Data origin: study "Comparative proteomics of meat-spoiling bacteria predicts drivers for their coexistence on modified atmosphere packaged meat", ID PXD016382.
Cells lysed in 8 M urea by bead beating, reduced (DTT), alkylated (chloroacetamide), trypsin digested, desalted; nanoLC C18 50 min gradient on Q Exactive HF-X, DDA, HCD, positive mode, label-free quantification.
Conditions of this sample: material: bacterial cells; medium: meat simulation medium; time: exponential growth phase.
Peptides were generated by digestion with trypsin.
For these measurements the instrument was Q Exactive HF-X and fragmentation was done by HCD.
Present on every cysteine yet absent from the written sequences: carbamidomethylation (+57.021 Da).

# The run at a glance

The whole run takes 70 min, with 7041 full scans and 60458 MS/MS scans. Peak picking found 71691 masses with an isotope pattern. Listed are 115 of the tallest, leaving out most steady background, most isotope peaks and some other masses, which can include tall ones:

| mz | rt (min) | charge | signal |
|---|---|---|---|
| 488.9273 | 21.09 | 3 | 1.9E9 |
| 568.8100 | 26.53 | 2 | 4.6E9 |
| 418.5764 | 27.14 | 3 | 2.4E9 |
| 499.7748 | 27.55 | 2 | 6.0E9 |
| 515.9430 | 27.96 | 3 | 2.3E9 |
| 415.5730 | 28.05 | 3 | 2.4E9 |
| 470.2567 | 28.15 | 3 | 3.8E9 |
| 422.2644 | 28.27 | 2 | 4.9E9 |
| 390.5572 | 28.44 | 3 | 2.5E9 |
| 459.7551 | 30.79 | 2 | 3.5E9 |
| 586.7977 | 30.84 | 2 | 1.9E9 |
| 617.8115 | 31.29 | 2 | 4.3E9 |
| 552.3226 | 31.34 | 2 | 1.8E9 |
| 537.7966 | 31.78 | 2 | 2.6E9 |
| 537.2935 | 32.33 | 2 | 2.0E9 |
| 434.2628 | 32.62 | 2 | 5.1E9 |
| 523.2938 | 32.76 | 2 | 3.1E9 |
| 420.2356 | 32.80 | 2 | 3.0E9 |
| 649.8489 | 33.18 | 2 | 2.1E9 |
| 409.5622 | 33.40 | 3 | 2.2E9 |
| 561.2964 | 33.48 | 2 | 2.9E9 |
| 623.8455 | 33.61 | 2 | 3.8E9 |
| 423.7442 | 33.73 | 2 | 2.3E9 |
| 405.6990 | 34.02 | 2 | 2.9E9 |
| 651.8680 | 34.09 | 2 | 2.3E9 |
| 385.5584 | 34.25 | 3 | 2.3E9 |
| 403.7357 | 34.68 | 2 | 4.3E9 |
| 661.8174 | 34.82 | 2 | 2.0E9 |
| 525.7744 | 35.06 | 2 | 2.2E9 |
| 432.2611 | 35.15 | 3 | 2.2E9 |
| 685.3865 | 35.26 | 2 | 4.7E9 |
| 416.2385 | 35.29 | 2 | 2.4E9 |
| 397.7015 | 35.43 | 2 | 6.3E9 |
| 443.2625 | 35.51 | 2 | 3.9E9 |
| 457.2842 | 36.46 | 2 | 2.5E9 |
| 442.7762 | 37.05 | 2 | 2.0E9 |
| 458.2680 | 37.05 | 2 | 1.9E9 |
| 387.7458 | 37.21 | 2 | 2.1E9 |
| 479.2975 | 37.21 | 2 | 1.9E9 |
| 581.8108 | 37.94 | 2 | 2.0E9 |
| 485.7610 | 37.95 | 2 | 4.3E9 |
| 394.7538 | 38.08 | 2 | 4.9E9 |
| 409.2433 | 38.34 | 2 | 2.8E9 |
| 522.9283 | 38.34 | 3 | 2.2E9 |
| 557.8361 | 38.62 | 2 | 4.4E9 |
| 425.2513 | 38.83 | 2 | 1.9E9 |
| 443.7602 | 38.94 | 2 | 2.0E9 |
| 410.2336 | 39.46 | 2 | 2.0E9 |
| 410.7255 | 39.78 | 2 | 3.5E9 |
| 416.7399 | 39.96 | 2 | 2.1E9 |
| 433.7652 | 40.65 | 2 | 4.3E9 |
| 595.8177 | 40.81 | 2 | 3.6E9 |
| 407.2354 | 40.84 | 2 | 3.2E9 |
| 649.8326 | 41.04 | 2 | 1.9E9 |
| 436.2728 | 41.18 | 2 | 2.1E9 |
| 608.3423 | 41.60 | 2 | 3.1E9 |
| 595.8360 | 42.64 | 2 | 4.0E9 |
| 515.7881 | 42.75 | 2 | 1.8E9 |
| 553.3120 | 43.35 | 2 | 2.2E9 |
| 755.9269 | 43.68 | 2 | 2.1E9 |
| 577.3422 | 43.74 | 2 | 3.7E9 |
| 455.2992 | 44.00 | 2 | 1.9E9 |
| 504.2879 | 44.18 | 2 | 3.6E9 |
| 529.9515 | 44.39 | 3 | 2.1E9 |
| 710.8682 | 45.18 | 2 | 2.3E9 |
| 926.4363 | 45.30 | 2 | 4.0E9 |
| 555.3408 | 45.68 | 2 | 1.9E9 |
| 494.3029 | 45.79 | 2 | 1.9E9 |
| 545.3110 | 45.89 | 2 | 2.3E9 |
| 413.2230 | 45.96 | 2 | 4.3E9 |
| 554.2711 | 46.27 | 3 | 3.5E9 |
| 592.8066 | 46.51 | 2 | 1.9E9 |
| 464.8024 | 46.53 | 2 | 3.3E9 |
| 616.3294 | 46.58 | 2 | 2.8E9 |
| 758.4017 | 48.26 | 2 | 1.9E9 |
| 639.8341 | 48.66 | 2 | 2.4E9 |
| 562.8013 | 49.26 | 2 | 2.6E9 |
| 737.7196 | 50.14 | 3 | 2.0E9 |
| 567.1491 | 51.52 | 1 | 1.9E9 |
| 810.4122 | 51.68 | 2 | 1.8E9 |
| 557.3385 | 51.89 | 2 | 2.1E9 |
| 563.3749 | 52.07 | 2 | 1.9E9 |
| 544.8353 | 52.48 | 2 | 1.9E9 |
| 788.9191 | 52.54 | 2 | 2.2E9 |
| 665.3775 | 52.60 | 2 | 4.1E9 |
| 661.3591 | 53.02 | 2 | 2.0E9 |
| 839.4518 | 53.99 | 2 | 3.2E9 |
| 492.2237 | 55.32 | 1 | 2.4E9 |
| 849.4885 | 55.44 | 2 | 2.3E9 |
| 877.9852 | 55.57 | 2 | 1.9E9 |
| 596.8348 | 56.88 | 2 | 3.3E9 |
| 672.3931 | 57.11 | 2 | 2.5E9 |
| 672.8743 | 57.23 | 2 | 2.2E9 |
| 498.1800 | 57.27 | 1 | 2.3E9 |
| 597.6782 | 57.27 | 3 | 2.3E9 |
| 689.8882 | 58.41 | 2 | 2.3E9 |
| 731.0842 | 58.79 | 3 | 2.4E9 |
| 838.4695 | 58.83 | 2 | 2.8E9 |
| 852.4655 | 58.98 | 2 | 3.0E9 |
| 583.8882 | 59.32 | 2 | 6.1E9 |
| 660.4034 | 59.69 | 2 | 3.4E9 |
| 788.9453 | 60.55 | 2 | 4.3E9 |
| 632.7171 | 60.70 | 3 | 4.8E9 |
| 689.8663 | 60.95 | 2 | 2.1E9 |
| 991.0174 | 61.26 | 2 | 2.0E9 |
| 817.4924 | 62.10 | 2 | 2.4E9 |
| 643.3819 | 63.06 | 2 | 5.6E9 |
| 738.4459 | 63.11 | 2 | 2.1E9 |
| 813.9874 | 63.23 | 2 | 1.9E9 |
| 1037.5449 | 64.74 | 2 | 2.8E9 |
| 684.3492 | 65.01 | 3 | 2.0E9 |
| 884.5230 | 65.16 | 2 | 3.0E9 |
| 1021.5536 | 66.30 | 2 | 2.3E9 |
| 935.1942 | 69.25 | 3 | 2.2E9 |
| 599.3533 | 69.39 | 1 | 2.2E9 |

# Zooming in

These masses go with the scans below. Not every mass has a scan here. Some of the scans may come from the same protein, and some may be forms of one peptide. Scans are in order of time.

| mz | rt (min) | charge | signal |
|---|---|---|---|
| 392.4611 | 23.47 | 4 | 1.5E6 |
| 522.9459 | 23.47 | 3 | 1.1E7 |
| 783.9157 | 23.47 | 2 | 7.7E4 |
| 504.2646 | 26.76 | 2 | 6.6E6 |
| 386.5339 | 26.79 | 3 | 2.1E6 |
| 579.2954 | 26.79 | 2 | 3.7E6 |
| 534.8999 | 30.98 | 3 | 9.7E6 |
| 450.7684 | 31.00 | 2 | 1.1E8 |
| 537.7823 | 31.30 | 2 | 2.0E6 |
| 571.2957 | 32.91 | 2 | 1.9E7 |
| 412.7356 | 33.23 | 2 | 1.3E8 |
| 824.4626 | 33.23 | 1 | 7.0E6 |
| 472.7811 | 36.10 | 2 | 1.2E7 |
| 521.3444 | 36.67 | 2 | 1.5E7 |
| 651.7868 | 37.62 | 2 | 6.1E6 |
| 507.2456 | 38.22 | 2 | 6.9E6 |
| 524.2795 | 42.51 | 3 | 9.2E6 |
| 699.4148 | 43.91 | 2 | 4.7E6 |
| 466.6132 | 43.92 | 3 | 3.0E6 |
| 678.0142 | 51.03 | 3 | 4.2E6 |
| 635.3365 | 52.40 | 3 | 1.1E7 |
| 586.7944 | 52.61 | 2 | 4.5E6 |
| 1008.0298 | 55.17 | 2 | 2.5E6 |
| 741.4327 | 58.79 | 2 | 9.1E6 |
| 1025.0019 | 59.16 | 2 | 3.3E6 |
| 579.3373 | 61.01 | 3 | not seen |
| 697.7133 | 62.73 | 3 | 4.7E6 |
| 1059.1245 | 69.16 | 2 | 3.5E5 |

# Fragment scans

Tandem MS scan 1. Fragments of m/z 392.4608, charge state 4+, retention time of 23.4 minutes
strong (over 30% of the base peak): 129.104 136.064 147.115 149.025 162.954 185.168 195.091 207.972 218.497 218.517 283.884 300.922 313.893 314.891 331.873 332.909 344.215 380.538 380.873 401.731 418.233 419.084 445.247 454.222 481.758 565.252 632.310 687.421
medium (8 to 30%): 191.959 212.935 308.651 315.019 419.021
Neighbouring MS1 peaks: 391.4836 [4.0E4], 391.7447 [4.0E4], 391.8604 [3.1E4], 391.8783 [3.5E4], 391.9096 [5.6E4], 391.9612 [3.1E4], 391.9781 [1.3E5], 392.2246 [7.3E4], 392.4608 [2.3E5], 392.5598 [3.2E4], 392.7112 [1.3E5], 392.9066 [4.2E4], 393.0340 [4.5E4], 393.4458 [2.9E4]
Proposed sequence: GHQGGQLSDANNIKK - 0.90
Protein: DUF853 domain-containing protein (CNY62_00580, A0A291BUX7)
Labelled peaks: 129.104 y1-H2O; 147.115 y1; 195.091 b2; 344.215 y6^2; 401.731 y7^2; 445.247 y8^2; 565.252 b6; 687.421 y6

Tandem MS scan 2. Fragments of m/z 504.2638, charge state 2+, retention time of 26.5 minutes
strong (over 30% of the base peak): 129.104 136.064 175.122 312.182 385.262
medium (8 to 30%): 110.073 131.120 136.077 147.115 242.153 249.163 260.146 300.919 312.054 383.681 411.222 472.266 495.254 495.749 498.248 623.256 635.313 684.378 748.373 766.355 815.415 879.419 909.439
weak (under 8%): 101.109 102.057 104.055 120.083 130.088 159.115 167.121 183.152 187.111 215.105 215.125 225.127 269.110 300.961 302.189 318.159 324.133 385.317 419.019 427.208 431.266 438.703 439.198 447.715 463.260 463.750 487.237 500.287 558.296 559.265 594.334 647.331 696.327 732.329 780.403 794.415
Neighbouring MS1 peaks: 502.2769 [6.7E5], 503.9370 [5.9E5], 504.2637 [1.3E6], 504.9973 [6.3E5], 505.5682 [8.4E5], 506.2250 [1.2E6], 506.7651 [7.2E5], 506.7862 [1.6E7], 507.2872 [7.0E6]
Proposed sequence: KMTM[Oxidation]DPIR - 0.99
Protein: Large ribosomal subunit protein bL9 (rplI, A0A1D2L124)
Labelled peaks: 101.109 a1; 104.055 immonium M; 175.122 y1; 260.146 b2; 385.262 y3; 495.254 precursor-H2O^2; 495.749 precursor-NH3^2; 500.287 y4; 559.265 b5-CH4SO; 623.256 b5; 647.331 y5; 684.378 y6-CH4SO; 748.373 y6; 815.415 y7-CH4SO; 879.419 y7

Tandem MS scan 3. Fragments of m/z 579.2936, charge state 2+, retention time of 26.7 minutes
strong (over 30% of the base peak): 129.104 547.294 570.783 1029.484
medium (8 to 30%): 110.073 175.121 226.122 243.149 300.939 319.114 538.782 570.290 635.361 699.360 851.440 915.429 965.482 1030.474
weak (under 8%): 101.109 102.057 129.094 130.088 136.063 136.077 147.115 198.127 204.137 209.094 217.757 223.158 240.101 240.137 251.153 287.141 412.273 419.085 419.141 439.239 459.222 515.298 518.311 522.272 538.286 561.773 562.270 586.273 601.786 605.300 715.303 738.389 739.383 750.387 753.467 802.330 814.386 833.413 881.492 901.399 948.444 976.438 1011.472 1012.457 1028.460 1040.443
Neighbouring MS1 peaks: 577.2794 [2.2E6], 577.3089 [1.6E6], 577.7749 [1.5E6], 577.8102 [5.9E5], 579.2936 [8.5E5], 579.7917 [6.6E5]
Proposed sequence: KNTDLM[Oxidation]TYR - 0.99
Protein: Mini-ribonuclease 3 (mrnC, A0A1D2JV83)
Labelled peaks: 101.109 a1; 136.077 immonium Y; 175.121 y1; 226.122 b2-NH3; 243.149 b2; 439.239 y3; 459.222 b4; 522.272 y4-CH4SO; 547.294 precursor-CH4SO^2; 570.290 precursor-H2O^2; 570.783 precursor-NH3^2; 586.273 y4; 635.361 y5-CH4SO; 699.360 y5; 750.387 y6-CH4SO; 814.386 y6; 851.440 y7-CH4SO; 915.429 y7; 965.482 y8-CH4SO; 1011.472 y8-H2O; 1012.457 y8-NH3; 1029.484 y8

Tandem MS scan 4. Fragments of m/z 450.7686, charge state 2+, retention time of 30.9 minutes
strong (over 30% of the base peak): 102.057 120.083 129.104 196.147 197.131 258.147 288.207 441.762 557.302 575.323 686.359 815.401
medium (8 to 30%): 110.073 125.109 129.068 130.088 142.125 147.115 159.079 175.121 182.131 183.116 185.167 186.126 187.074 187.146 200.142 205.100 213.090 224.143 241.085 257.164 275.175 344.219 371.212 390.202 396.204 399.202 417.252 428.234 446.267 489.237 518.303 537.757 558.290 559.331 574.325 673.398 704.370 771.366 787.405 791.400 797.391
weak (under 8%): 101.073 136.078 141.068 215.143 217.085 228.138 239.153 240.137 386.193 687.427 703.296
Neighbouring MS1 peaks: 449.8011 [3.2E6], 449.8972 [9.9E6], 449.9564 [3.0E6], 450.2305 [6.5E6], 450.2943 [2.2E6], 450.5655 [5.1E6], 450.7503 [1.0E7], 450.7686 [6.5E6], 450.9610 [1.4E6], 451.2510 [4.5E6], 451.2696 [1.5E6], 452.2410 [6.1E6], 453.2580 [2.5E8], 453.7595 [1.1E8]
Proposed sequence: QVVQGLEK - 0.98
Protein: Large ribosomal subunit protein bL9 (rplI, A0A1D2L124)
Labelled peaks: 101.073 a1; 102.057 immonium E; 129.104 y1-H2O; 130.088 y1-NH3; 147.115 y1; 200.142 a2; 228.138 b2; 258.147 y2-H2O; 441.762 precursor-H2O^2; 446.267 y4; 557.302 y5-NH3; 574.325 y5; 673.398 y6

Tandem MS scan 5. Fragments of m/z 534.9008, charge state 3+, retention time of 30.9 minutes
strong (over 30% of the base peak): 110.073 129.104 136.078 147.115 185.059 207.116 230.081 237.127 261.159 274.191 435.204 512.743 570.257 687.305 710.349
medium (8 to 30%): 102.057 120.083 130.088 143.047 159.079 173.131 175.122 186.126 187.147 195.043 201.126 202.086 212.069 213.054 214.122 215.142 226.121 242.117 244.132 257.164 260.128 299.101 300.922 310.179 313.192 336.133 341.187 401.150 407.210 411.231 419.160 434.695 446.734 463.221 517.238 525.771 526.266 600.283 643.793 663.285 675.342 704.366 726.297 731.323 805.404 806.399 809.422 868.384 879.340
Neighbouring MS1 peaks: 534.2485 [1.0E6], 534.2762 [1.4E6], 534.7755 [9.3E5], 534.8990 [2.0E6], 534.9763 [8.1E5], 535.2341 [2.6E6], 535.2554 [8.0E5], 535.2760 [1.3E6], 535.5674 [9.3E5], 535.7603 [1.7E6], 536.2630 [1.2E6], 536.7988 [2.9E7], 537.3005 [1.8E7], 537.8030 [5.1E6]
Proposed sequence: DNSFDGVHMHSDNK - 0.99
Protein: DUF853 domain-containing protein (CNY62_00580, A0A291BUX7)
Labelled peaks: 110.073 immonium H; 120.083 immonium F; 129.104 y1-H2O; 130.088 y1-NH3; 147.115 y1; 202.086 a2; 212.069 b2-H2O; 213.054 b2-NH3; 230.081 b2; 244.132 y2-NH3; 261.159 y2; 299.101 b3-H2O; 434.695 y7^2; 463.221 y4; 512.743 y9^2; 570.257 y10^2; 600.283 y5; 643.793 y11^2; 687.305 y12^2; 731.323 y6; 868.384 y7

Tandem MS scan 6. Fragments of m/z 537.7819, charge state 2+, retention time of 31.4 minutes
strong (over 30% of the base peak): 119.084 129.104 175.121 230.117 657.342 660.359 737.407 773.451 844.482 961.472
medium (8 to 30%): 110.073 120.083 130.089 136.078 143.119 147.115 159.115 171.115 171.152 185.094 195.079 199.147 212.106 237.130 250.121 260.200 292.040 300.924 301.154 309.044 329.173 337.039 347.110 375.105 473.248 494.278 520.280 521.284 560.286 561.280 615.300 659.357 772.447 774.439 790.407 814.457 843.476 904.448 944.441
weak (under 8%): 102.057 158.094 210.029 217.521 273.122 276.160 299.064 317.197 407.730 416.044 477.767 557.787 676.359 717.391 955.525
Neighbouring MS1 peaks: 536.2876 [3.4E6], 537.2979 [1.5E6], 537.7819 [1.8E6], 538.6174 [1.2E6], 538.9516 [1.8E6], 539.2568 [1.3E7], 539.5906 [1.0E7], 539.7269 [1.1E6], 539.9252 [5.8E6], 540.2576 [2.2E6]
Proposed sequence: IGNNDSDVIK - 0.90
Protein: DUF853 domain-containing protein (CNY62_00580, A0A291BUX7)
Labelled peaks: 129.104 y1-H2O; 130.089 y1-NH3; 143.119 a2; 147.115 y1; 171.115 b2; 260.200 y2; 676.359 y6; 790.407 y7; 904.448 y8; 944.441 y9-NH3; 961.472 y9
Probable second peptide in the scan: TQALVNEAAR (2+, m/z 536.80): 175.121 y1; 230.117 b2; 301.154 b3; 317.197 y3; 560.286 y5; 659.357 y6; 772.447 y7; 843.476 y8

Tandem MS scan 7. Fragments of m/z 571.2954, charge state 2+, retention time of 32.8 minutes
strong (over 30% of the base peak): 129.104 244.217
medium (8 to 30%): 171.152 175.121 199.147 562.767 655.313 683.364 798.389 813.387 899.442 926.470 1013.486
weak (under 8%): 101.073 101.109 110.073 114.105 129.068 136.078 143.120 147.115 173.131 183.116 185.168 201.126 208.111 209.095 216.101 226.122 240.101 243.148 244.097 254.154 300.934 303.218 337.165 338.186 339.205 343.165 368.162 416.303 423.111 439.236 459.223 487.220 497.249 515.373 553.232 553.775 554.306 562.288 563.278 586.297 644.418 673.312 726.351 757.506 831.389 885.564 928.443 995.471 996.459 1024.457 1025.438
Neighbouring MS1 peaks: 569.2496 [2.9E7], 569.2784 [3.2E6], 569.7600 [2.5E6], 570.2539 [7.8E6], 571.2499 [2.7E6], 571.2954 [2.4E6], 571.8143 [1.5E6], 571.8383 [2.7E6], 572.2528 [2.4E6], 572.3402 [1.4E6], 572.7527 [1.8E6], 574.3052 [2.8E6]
Relative to scan 3, this peptide measures about 16.00 Da lighter. Shared peaks include scan 3's b2, b4, y1 and y3. Moved by the same mass: that scan's y5 to 683.364, y6 to 798.389, y7 to 899.442, y8 to 1013.486.
Proposed sequence: KNTDLMTYR - 0.99
Protein: Mini-ribonuclease 3 (mrnC, A0A1D2JV83)
Labelled peaks: 101.109 a1; 136.078 immonium Y; 175.121 y1; 226.122 b2-NH3; 243.148 b2; 338.186 y2; 439.236 y3; 459.223 b4; 554.306 b5-H2O; 562.288 precursor-H2O^2; 683.364 y5; 798.389 y6; 899.442 y7; 995.471 y8-H2O; 996.459 y8-NH3; 1013.486 y8
Probable second peptide in the scan: EQQLEVIKR (2+, m/z 571.84): 303.218 y2; 416.303 y3; 515.373 y4; 644.418 y5; 757.506 y6; 885.564 y7

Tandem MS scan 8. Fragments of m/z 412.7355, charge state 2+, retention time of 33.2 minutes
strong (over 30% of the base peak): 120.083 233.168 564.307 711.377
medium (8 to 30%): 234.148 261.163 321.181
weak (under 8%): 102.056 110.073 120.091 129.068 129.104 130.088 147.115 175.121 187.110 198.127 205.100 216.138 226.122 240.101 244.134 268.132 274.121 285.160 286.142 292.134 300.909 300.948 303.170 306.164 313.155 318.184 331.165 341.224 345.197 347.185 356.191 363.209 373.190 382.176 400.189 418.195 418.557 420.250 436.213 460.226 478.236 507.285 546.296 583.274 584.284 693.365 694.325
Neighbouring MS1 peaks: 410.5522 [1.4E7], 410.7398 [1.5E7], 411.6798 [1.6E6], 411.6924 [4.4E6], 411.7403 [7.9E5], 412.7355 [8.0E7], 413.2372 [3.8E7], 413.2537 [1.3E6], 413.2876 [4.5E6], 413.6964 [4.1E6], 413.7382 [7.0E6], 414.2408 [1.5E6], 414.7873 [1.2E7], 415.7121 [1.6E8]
Proposed sequence: IFGSVSSK - 0.99
Protein: Large ribosomal subunit protein bL9 (rplI, A0A1D2L124)
Labelled peaks: 120.083 immonium F; 129.104 y1-H2O; 130.088 y1-NH3; 147.115 y1; 187.110 int(SV); 205.100 int(FG); 216.138 y2-H2O; 226.122 int(GSV-H2O); 233.168 a2; 234.148 y2; 244.134 int(GSV); 261.163 b2; 274.121 int(FGS-H2O); 292.134 int(FGS); 303.170 y3-H2O; 318.184 b3; 321.181 y3; 331.165 int(GSVS); 347.185 y7-H2O^2; 356.191 y7^2; 420.250 y4; 507.285 y5; 546.296 y6-H2O; 564.307 y6; 693.365 y7-H2O; 711.377 y7

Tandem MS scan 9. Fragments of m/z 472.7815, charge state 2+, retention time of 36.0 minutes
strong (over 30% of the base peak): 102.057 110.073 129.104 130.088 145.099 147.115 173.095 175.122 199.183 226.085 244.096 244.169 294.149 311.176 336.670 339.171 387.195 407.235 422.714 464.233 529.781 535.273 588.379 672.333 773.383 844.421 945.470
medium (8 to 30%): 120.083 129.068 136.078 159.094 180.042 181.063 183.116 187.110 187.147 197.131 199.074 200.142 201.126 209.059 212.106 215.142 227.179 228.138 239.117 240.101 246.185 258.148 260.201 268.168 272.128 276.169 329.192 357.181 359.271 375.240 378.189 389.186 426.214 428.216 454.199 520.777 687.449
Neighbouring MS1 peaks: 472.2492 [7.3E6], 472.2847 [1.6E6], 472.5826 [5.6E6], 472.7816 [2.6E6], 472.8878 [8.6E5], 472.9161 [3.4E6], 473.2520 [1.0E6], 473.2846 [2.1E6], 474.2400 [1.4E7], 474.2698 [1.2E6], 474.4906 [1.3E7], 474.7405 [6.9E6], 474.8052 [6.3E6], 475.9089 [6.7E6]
Proposed sequence: EQVTQVLK - 0.99
Protein: Ferredoxin--NADP reductase (BTBSAS_10012, A0A1D2KSF8)
Labelled peaks: 102.057 a1; 129.104 y1-H2O; 130.088 y1-NH3; 147.115 y1; 240.101 b2-H2O; 244.169 y4^2; 260.201 y2; 339.171 b3-H2O; 357.181 b3; 359.271 y3; 588.379 y5; 687.449 y6
Probable second peptide in the scan: ENIITATHCVTR (3+, m/z 472.25): 175.122 y1; 244.096 b2; 276.169 y2; 375.240 y3; 535.273 y4; 672.333 y5; 773.383 y6; 844.421 y7; 945.470 y8

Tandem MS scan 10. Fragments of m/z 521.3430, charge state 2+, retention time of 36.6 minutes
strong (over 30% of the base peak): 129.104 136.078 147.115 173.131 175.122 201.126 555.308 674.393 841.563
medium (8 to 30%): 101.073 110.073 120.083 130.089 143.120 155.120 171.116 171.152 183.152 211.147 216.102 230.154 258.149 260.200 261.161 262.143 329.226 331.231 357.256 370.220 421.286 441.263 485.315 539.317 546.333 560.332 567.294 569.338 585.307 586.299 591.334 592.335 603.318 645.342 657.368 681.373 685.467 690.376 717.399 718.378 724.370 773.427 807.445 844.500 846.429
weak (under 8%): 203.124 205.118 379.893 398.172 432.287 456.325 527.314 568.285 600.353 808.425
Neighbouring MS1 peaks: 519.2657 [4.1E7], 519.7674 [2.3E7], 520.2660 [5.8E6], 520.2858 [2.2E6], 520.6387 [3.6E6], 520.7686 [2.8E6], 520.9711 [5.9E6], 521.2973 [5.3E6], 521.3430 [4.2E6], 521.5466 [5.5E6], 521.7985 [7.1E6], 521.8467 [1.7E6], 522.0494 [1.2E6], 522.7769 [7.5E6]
Proposed sequence: SLGVTKVPIK - 0.99
Protein: Large ribosomal subunit protein bL9 (rplI, A0A1D2L124)
Labelled peaks: 129.104 y1-H2O; 130.089 y1-NH3; 147.115 y1; 173.131 a2; 201.126 b2; 230.154 a3; 258.149 b3; 260.200 y2; 329.226 int(VTK); 357.256 y3; 421.286 y8^2; 456.325 y4; 569.338 b6-NH3; 685.467 y6; 841.563 y8
Probable second peptide in the scan: KANTTSIGLQNTAIK (3+, m/z 520.64): 432.287 y4; 546.333 y5; 603.318 b6; 674.393 y6; 773.427 b8; 844.500 y8

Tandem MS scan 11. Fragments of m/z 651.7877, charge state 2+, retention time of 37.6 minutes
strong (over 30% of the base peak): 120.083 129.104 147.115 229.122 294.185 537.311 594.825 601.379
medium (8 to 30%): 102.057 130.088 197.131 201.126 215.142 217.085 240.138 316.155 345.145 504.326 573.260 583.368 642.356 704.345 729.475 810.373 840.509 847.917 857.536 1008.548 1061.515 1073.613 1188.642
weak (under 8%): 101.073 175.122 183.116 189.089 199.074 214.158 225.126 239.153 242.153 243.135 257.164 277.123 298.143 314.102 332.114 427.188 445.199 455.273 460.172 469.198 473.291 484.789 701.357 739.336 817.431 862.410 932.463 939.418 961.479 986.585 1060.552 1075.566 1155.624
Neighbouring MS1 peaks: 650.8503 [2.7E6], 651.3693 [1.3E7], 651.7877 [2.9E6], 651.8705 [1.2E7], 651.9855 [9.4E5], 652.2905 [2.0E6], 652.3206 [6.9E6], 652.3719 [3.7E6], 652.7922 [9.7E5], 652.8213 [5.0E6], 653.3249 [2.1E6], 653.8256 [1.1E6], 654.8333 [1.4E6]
Proposed sequence: ESFEANEDFSK - 0.98
Protein: DUF853 domain-containing protein (CNY62_00580, A0A291BUX7)
Labelled peaks: 102.057 a1; 120.083 immonium F; 129.104 y1-H2O; 130.088 y1-NH3; 147.115 y1; 189.089 a2; 199.074 b2-H2O; 217.085 b2; 739.336 y6; 810.373 y7; 939.418 y8
Probable second peptide in the scan: IDSEQKPPLFK (2+, m/z 651.37): 229.122 b2; 294.185 y2; 316.155 b3; 445.199 b4; 504.326 y4; 573.260 b5; 601.379 y5; 701.357 b6; 729.475 y6; 857.536 y7; 986.585 y8; 1008.548 b9; 1073.613 y9; 1155.624 b10; 1188.642 y10

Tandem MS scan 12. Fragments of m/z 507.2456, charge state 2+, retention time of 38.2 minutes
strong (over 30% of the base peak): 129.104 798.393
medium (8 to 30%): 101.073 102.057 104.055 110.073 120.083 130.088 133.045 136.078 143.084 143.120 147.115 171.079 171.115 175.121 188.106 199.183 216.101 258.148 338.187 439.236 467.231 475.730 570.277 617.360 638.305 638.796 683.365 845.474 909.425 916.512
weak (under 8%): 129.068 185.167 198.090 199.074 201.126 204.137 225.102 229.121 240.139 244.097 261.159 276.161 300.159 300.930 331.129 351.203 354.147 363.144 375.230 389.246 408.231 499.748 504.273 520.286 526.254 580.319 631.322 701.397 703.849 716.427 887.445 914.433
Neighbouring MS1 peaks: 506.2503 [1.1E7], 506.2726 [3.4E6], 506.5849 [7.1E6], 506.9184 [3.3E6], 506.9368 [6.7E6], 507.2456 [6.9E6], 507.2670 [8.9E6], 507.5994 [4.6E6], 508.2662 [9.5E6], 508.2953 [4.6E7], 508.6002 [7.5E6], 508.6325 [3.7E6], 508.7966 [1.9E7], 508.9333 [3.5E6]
Against scan 7, the neutral mass is about 128.10 Da lighter. Shared peaks include scan 7's y1, y2, y3, y5 and y6. Shifted by that mass: that scan's b4 to 331.129 (b3 here).
Proposed sequence: NTDLMTYR - 0.99
Protein: Mini-ribonuclease 3 (mrnC, A0A1D2JV83)
Labelled peaks: 104.055 immonium M; 136.078 immonium Y; 175.121 y1; 188.106 a2; 198.090 b2-H2O; 199.074 b2-NH3; 216.101 b2; 331.129 b3; 338.187 y2; 439.236 y3; 570.277 y4; 683.365 y5; 798.393 y6
Probable second peptide in the scan: LSHEICEQMLEK (3+, m/z 506.25): 147.115 y1; 201.126 b2; 276.161 y2; 389.246 y3; 467.231 b4; 520.286 y4; 580.319 b5

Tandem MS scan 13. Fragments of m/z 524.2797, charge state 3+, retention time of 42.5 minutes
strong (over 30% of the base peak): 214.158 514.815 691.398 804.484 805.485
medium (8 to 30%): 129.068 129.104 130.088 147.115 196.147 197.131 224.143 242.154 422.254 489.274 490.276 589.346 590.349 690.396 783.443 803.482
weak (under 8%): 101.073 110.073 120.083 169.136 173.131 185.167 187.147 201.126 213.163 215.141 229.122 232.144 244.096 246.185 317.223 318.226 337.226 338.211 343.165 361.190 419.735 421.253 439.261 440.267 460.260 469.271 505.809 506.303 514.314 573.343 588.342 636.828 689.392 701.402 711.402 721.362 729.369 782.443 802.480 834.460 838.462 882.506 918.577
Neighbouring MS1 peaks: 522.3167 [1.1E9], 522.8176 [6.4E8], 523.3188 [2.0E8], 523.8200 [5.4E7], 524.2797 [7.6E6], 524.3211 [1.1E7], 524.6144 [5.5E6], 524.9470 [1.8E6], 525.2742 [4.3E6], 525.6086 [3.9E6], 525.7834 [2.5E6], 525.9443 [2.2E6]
Proposed sequence: IGQGYDVHQLVEGR - 0.90
Protein: 2-C-methyl-D-erythritol 2,4-cyclodiphosphate synthase (ispF, A0A1D2JVB8)
Labelled peaks: 101.073 immonium Q; 110.073 immonium H; 232.144 y2; 361.190 y3; 419.735 y7^2; 460.260 y4; 469.271 y8^2; 573.343 y5; 636.828 y11^2; 701.402 y6; 729.369 y13^2; 838.462 y7

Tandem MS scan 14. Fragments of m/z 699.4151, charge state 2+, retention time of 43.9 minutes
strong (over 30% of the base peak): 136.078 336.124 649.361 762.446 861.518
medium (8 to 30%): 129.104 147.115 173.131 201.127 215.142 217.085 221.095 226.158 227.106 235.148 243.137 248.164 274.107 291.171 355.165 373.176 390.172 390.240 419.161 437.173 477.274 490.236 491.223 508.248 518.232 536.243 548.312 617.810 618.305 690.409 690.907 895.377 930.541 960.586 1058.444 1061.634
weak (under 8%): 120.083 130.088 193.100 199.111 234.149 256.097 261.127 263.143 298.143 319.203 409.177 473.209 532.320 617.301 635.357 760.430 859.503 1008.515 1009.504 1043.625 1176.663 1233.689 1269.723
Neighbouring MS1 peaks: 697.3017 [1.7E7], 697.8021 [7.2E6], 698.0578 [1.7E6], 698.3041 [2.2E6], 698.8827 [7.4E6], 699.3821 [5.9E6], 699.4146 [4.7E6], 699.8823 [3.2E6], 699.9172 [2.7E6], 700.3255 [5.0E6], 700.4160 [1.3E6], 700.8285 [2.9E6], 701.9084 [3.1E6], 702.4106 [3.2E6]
Proposed sequence: KPELAVLDNVATK - 0.90
Protein: DUF853 domain-containing protein (CNY62_00580, A0A291BUX7)
Labelled peaks: 129.104 y1-H2O; 130.088 y1-NH3; 147.115 y1; 226.158 b2; 248.164 y2; 319.203 y3; 532.320 y5; 690.409 precursor-H2O^2; 690.907 precursor-NH3^2; 760.430 y7; 859.503 y8; 930.541 y9; 1043.625 y10; 1269.723 y12
Probable second peptide in the scan: YGDTVVLTASVGSK (2+, m/z 698.88): 221.095 b2; 234.149 y2; 291.171 y3; 336.124 b3; 390.240 y4; 437.173 b4; 477.274 y5; 536.243 b5; 548.312 y6; 649.361 y7; 762.446 y8; 861.518 y9; 960.586 y10; 1061.634 y11; 1176.663 y12; 1233.689 y13

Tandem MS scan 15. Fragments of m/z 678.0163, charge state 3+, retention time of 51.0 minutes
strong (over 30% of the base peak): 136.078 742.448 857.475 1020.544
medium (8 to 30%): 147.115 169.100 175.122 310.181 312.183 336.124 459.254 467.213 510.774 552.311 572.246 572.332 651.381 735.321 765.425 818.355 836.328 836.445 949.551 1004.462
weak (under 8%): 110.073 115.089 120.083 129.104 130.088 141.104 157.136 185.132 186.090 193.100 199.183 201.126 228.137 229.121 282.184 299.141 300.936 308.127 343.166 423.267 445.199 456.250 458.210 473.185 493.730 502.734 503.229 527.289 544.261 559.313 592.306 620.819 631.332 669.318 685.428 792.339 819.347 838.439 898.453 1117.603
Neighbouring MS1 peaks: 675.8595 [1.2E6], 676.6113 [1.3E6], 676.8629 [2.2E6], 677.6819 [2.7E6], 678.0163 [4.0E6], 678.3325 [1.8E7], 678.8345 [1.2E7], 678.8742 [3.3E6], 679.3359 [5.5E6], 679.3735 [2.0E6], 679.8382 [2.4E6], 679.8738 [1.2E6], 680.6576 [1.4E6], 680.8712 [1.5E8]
Proposed sequence: unidentified

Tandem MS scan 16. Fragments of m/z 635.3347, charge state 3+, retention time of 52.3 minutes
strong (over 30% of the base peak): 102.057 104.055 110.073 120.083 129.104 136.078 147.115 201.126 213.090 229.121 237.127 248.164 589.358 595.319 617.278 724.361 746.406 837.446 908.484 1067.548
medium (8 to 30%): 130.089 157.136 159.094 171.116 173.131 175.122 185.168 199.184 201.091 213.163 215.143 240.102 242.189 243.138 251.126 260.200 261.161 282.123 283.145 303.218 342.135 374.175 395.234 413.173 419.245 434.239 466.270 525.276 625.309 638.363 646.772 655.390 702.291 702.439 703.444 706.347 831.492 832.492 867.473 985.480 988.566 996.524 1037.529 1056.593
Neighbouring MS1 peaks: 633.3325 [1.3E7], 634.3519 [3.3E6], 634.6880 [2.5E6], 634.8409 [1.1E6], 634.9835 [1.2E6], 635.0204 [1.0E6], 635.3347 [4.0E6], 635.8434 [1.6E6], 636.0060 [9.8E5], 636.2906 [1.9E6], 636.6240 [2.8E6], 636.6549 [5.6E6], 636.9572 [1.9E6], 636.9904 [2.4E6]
Proposed sequence: LKELGNPDEALEEAFTK - 0.99
Protein: DUF853 domain-containing protein (CNY62_00580, A0A291BUX7)
Labelled peaks: 102.057 immonium E; 120.083 immonium F; 129.104 y1-H2O; 130.089 y1-NH3; 147.115 y1; 242.189 b2; 248.164 y2; 342.135 int(PDE); 395.234 y3; 413.173 int(PDEA); 434.239 b8^2; 466.270 y4; 525.276 b10-H2O^2; 595.319 y5; 625.309 y11^2; 638.363 b6-NH3; 655.390 b6; 706.347 y6-H2O; 724.361 y6; 837.446 y7; 867.473 b8; 908.484 y8; 1037.529 y9; 1067.548 b10

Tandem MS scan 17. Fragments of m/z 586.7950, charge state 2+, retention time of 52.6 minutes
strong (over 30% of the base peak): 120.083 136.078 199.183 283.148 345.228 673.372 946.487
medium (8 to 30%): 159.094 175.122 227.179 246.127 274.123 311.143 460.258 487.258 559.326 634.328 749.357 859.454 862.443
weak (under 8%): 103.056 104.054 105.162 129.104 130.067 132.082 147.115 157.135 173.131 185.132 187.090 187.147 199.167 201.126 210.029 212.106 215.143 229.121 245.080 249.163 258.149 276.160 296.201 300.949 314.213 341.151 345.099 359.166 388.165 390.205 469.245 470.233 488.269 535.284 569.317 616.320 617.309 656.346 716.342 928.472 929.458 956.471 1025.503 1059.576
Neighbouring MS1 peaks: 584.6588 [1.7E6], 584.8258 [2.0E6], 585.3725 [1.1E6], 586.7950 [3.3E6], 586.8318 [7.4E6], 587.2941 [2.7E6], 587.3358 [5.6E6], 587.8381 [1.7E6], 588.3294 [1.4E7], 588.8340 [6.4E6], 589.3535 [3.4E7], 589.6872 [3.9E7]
Proposed sequence: FYLDFPNEK - 0.99
Protein: DUF853 domain-containing protein (CNY62_00580, A0A291BUX7)
Labelled peaks: 120.083 immonium F; 129.104 y1-H2O; 136.078 immonium Y; 147.115 y1; 258.149 y2-H2O; 276.160 y2; 283.148 a2; 311.143 b2; 341.151 int(PNE); 390.205 y3; 469.245 y4-H2O; 470.233 y4-NH3; 487.258 y4; 616.320 y5-H2O; 634.328 y5; 749.357 y6; 862.443 y7; 1025.503 y8

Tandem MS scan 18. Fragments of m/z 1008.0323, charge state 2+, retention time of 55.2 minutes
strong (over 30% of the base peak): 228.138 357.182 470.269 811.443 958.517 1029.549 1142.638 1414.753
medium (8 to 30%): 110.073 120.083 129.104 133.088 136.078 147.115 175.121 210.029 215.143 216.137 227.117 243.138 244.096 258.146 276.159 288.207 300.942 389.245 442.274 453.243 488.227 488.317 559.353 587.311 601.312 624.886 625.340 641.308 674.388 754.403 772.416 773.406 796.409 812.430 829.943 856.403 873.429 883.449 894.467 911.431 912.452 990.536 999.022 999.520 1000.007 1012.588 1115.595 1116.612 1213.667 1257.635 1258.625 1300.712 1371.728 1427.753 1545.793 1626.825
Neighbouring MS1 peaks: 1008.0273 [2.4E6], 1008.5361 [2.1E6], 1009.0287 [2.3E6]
Proposed sequence: LNELMNSAIAFHDAVIEK - 0.99
Protein: Mini-ribonuclease 3 (mrnC, A0A1D2JV83)
Labelled peaks: 110.073 immonium H; 120.083 immonium F; 129.104 y1-H2O; 147.115 y1; 215.143 int(EL-CO); 228.138 b2; 243.138 int(EL); 244.096 int(NE); 258.146 y2-H2O; 276.159 y2; 357.182 b3; 389.245 y3; 442.274 a4; 453.243 b4-NH3; 470.269 b4; 488.227 int(NELM); 488.317 y4; 559.353 y5; 601.312 b5; 674.388 y6; 773.406 y14^2; 811.443 y7; 829.943 y15^2; 856.403 b8-NH3; 873.429 b8; 894.467 y16^2; 958.517 y8; 999.022 precursor-H2O^2; 999.520 precursor-NH3^2; 1029.549 y9; 1142.638 y10; 1213.667 y11; 1300.712 y12; 1414.753 y13; 1545.793 y14; 1626.825 b15

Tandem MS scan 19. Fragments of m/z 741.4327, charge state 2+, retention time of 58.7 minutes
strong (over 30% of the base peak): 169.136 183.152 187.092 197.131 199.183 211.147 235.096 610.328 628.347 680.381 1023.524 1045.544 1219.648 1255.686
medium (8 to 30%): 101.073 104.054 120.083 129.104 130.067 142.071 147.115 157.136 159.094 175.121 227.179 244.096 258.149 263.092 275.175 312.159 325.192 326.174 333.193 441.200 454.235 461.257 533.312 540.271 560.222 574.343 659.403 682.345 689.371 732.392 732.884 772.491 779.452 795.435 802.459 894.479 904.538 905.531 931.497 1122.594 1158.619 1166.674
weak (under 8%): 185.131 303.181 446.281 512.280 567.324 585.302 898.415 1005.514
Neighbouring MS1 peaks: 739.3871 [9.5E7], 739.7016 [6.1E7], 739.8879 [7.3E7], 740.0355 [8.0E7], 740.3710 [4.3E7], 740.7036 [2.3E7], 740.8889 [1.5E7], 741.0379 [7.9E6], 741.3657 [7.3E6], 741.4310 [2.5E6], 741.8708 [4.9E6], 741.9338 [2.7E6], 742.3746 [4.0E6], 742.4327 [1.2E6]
Proposed sequence: IIPINEIDLWQK - 0.99
Protein: DUF853 domain-containing protein (CNY62_00580, A0A291BUX7)
Labelled peaks: 101.073 immonium Q; 129.104 y1-H2O; 147.115 y1; 159.094 immonium W; 199.183 a2; 227.179 b2; 258.149 y2-NH3; 275.175 y2; 325.192 int(PIN); 454.235 int(PINE); 461.257 y3; 567.324 int(PINEI); 574.343 y4; 628.347 y10^2; 689.371 y5; 802.459 y6; 931.497 y7; 1045.544 y8; 1255.686 y10

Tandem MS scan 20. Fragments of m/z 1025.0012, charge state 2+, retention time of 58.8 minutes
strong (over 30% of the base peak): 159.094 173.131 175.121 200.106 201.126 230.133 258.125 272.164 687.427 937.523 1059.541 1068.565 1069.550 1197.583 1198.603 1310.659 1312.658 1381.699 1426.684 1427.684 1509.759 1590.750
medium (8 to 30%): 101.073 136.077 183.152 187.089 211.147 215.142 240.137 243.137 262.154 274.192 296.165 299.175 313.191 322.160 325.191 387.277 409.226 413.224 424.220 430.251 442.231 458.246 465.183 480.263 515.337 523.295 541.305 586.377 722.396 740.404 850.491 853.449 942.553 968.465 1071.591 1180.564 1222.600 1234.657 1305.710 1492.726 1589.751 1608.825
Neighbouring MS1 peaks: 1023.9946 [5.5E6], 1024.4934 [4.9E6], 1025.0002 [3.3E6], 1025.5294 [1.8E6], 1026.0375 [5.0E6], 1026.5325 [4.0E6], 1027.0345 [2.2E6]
Proposed sequence: ITQFSSYYPYLFNYSR - 0.90
Protein: DUF853 domain-containing protein (CNY62_00580, A0A291BUX7)
Labelled peaks: 101.073 immonium Q; 136.077 immonium Y; 175.121 y1; 215.142 b2; 262.154 y2; 325.191 b3-H2O; 968.465 y15^2; 1059.541 y8; 1222.600 y9; 1492.726 b12-H2O
Probable second peptide in the scan: TVAWYDNEMSYTAQLVR (2+, m/z 1023.99): 201.126 b2; 272.164 b3; 274.192 y2; 387.277 y3; 458.246 b4; 515.337 y4; 586.377 y5; 687.427 y6; 850.491 y7; 937.523 y8; 1068.565 y9; 1426.684 y12; 1589.751 y13

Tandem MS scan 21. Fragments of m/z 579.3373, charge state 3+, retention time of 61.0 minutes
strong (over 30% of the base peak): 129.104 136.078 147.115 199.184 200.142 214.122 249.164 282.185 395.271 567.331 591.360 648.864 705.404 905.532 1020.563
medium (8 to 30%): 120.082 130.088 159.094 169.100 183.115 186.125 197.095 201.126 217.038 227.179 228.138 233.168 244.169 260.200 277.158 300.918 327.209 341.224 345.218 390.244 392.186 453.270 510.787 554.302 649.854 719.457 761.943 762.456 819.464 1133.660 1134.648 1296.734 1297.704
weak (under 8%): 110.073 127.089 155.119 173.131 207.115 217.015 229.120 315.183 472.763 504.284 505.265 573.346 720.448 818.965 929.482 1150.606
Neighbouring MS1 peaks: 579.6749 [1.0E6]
Proposed sequence: VNLLYLDWKPSFLK - 0.99
Protein: DUF853 domain-containing protein (CNY62_00580, A0A291BUX7)
Labelled peaks: 120.082 immonium F; 129.104 y1-H2O; 130.088 y1-NH3; 136.078 immonium Y; 147.115 y1; 159.094 immonium W; 186.125 a2; 197.095 b2-NH3; 199.184 int(LL-CO); 200.142 int(NL-CO); 201.126 int(LD-CO); 214.122 b2; 227.179 int(LL); 228.138 int(NL); 229.120 int(LD); 249.164 int(LY-CO); 260.200 y2; 277.158 int(LY); 315.183 int(WK); 327.209 b3; 341.224 int(NLL); 390.244 y3-NH3; 392.186 int(YLD); 453.270 y7^2; 510.787 y8^2; 567.331 y9^2; 573.346 y5-H2O; 591.360 y5; 648.864 y10^2; 705.404 y11^2; 719.457 y6; 761.943 y12^2; 818.965 y13^2; 905.532 y7; 1020.563 y8; 1133.660 y9; 1296.734 y10

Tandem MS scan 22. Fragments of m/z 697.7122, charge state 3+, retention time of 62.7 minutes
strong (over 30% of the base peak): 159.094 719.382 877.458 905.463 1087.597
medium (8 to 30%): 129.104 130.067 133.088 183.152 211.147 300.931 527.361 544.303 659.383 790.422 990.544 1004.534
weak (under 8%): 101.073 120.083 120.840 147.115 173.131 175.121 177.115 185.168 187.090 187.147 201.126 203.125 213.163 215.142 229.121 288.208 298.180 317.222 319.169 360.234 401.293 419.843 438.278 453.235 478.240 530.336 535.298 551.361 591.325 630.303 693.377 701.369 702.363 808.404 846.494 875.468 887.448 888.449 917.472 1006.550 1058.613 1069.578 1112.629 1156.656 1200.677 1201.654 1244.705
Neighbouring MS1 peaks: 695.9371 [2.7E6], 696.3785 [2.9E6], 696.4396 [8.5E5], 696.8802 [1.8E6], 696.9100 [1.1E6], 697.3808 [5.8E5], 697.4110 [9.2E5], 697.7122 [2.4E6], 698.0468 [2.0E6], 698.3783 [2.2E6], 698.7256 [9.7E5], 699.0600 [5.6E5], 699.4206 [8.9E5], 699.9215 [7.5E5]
Proposed sequence: KFSDIQWVPISMEEIIR - 0.99
Protein: DUF853 domain-containing protein (CNY62_00580, A0A291BUX7)
Labelled peaks: 101.073 immonium Q; 120.083 immonium F; 159.094 immonium W; 173.131 int(IS-CO); 175.121 y1; 183.152 int(PI-CO); 201.126 int(IS); 211.147 int(PI); 229.121 int(DI); 288.208 y2; 298.180 int(PIS); 401.293 y3; 453.235 b7^2; 478.240 b4; 530.336 y4; 535.298 y9-H2O^2; 544.303 y9^2; 591.325 b5; 659.383 y5; 701.369 b6-H2O; 719.382 b6; 790.422 y6; 877.458 y7; 887.448 b7-H2O; 888.449 b7-H2O 13C; 905.463 b7; 990.544 y8; 1004.534 b8; 1069.578 y9-H2O; 1087.597 y9

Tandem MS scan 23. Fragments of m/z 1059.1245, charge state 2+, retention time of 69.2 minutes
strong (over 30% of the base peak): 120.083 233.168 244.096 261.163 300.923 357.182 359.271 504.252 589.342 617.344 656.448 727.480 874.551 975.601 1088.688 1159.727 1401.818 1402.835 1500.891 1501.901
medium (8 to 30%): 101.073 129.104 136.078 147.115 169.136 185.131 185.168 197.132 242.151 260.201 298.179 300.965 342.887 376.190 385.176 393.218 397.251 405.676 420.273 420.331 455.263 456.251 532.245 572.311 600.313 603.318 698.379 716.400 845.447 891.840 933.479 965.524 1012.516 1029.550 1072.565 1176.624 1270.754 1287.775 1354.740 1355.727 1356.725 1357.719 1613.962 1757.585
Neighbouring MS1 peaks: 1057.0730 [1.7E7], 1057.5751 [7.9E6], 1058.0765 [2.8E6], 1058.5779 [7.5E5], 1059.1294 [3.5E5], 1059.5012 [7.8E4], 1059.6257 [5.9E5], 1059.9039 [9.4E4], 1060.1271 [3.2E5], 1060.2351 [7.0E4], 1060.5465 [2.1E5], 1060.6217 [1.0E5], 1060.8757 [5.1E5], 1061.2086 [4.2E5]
Proposed sequence: FIDQIVNQALTFAPTVVLK - 0.99
Protein: Ferredoxin--NADP reductase (BTBSAS_10012, A0A1D2KSF8)
Labelled peaks: 101.073 immonium Q; 120.083 immonium F; 129.104 y1-H2O; 147.115 y1; 185.131 int(AL); 233.168 a2; 242.151 int(QI); 244.096 int(DQ); 260.201 y2; 261.163 b2; 298.179 int(PTV); 357.182 int(IDQ); 359.271 y3; 376.190 b3; 397.251 int(PTVV); 456.251 int(DQIV); 504.252 b4; 589.342 a5; 600.313 b5-NH3; 617.344 b5; 656.448 y6; 716.400 b6; 727.480 y7; 874.551 y8; 975.601 y9; 1012.516 b9-NH3; 1029.550 b9; 1088.688 y10; 1159.727 y11; 1270.754 y12-NH3; 1287.775 y12; 1401.818 y13; 1500.891 y14; 1501.901 y14 13C

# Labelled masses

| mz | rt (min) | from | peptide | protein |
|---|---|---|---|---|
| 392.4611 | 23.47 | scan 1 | GHQGGQLSDANNIKK | DUF853 domain-containing protein (A0A291BUX7) |
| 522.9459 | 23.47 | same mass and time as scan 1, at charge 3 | GHQGGQLSDANNIKK | DUF853 domain-containing protein (A0A291BUX7) |
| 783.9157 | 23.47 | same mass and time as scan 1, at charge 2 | GHQGGQLSDANNIKK | DUF853 domain-containing protein (A0A291BUX7) |
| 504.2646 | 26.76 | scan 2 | KMTM[Oxidation]DPIR | rplI |
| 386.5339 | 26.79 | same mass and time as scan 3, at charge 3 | KNTDLM[Oxidation]TYR | mrnC |
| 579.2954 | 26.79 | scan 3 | KNTDLM[Oxidation]TYR | mrnC |
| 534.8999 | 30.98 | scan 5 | DNSFDGVHMHSDNK | DUF853 domain-containing protein (A0A291BUX7) |
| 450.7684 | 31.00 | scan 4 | QVVQGLEK | rplI |
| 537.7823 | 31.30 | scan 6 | IGNNDSDVIK | DUF853 domain-containing protein (A0A291BUX7) |
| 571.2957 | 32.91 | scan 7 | KNTDLMTYR | mrnC |
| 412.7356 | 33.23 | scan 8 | IFGSVSSK | rplI |
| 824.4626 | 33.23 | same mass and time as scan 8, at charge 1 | IFGSVSSK | rplI |
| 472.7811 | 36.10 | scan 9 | EQVTQVLK | Ferredoxin--NADP reductase (A0A1D2KSF8) |
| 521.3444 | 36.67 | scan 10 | SLGVTKVPIK | rplI |
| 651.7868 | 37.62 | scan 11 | ESFEANEDFSK | DUF853 domain-containing protein (A0A291BUX7) |
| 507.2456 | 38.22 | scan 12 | NTDLMTYR | mrnC |
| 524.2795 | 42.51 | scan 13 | IGQGYDVHQLVEGR | ispF |
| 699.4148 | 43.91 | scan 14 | KPELAVLDNVATK | DUF853 domain-containing protein (A0A291BUX7) |
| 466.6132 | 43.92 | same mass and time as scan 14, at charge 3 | KPELAVLDNVATK | DUF853 domain-containing protein (A0A291BUX7) |
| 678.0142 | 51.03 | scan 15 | no label | - |
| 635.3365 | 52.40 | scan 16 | LKELGNPDEALEEAFTK | DUF853 domain-containing protein (A0A291BUX7) |
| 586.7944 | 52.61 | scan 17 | FYLDFPNEK | DUF853 domain-containing protein (A0A291BUX7) |
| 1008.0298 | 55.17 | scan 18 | LNELMNSAIAFHDAVIEK | mrnC |
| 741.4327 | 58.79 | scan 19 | IIPINEIDLWQK | DUF853 domain-containing protein (A0A291BUX7) |
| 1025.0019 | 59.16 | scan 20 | ITQFSSYYPYLFNYSR | DUF853 domain-containing protein (A0A291BUX7) |
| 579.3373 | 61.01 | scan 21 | VNLLYLDWKPSFLK | DUF853 domain-containing protein (A0A291BUX7) |
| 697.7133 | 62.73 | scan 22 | KFSDIQWVPISMEEIIR | DUF853 domain-containing protein (A0A291BUX7) |
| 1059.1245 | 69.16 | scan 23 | FIDQIVNQALTFAPTVVLK | Ferredoxin--NADP reductase (A0A1D2KSF8) |

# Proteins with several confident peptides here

- Scans 1, 5, 6, 11, 14, 16, 17, 19, 20, 21 and 22: 11 peptides of DUF853 domain-containing protein (CNY62_00580, A0A291BUX7). These scans cover residues 29-37, 251-267, 405-418, 509-520, 526-536, 742-757, 1087-1103, 1154-1163, 1253-1266, 1311-1325 and 1645-1657 of its 1723 residues.
- Scans 2, 4, 8 and 10: 4 peptides of Large ribosomal subunit protein bL9 (rplI, A0A1D2L124). These scans cover residues 89-104 and 114-131 of its 148 residues.
- Scans 3, 7, 12 and 18: 3 peptides of Mini-ribonuclease 3 (mrnC, A0A1D2JV83). These scans cover residues 86-94 and 115-132 of its 135 residues.
- Scans 9 and 23: 2 peptides of Ferredoxin--NADP reductase (BTBSAS_10012, A0A1D2KSF8). These scans cover residues 67-93 of its 344 residues.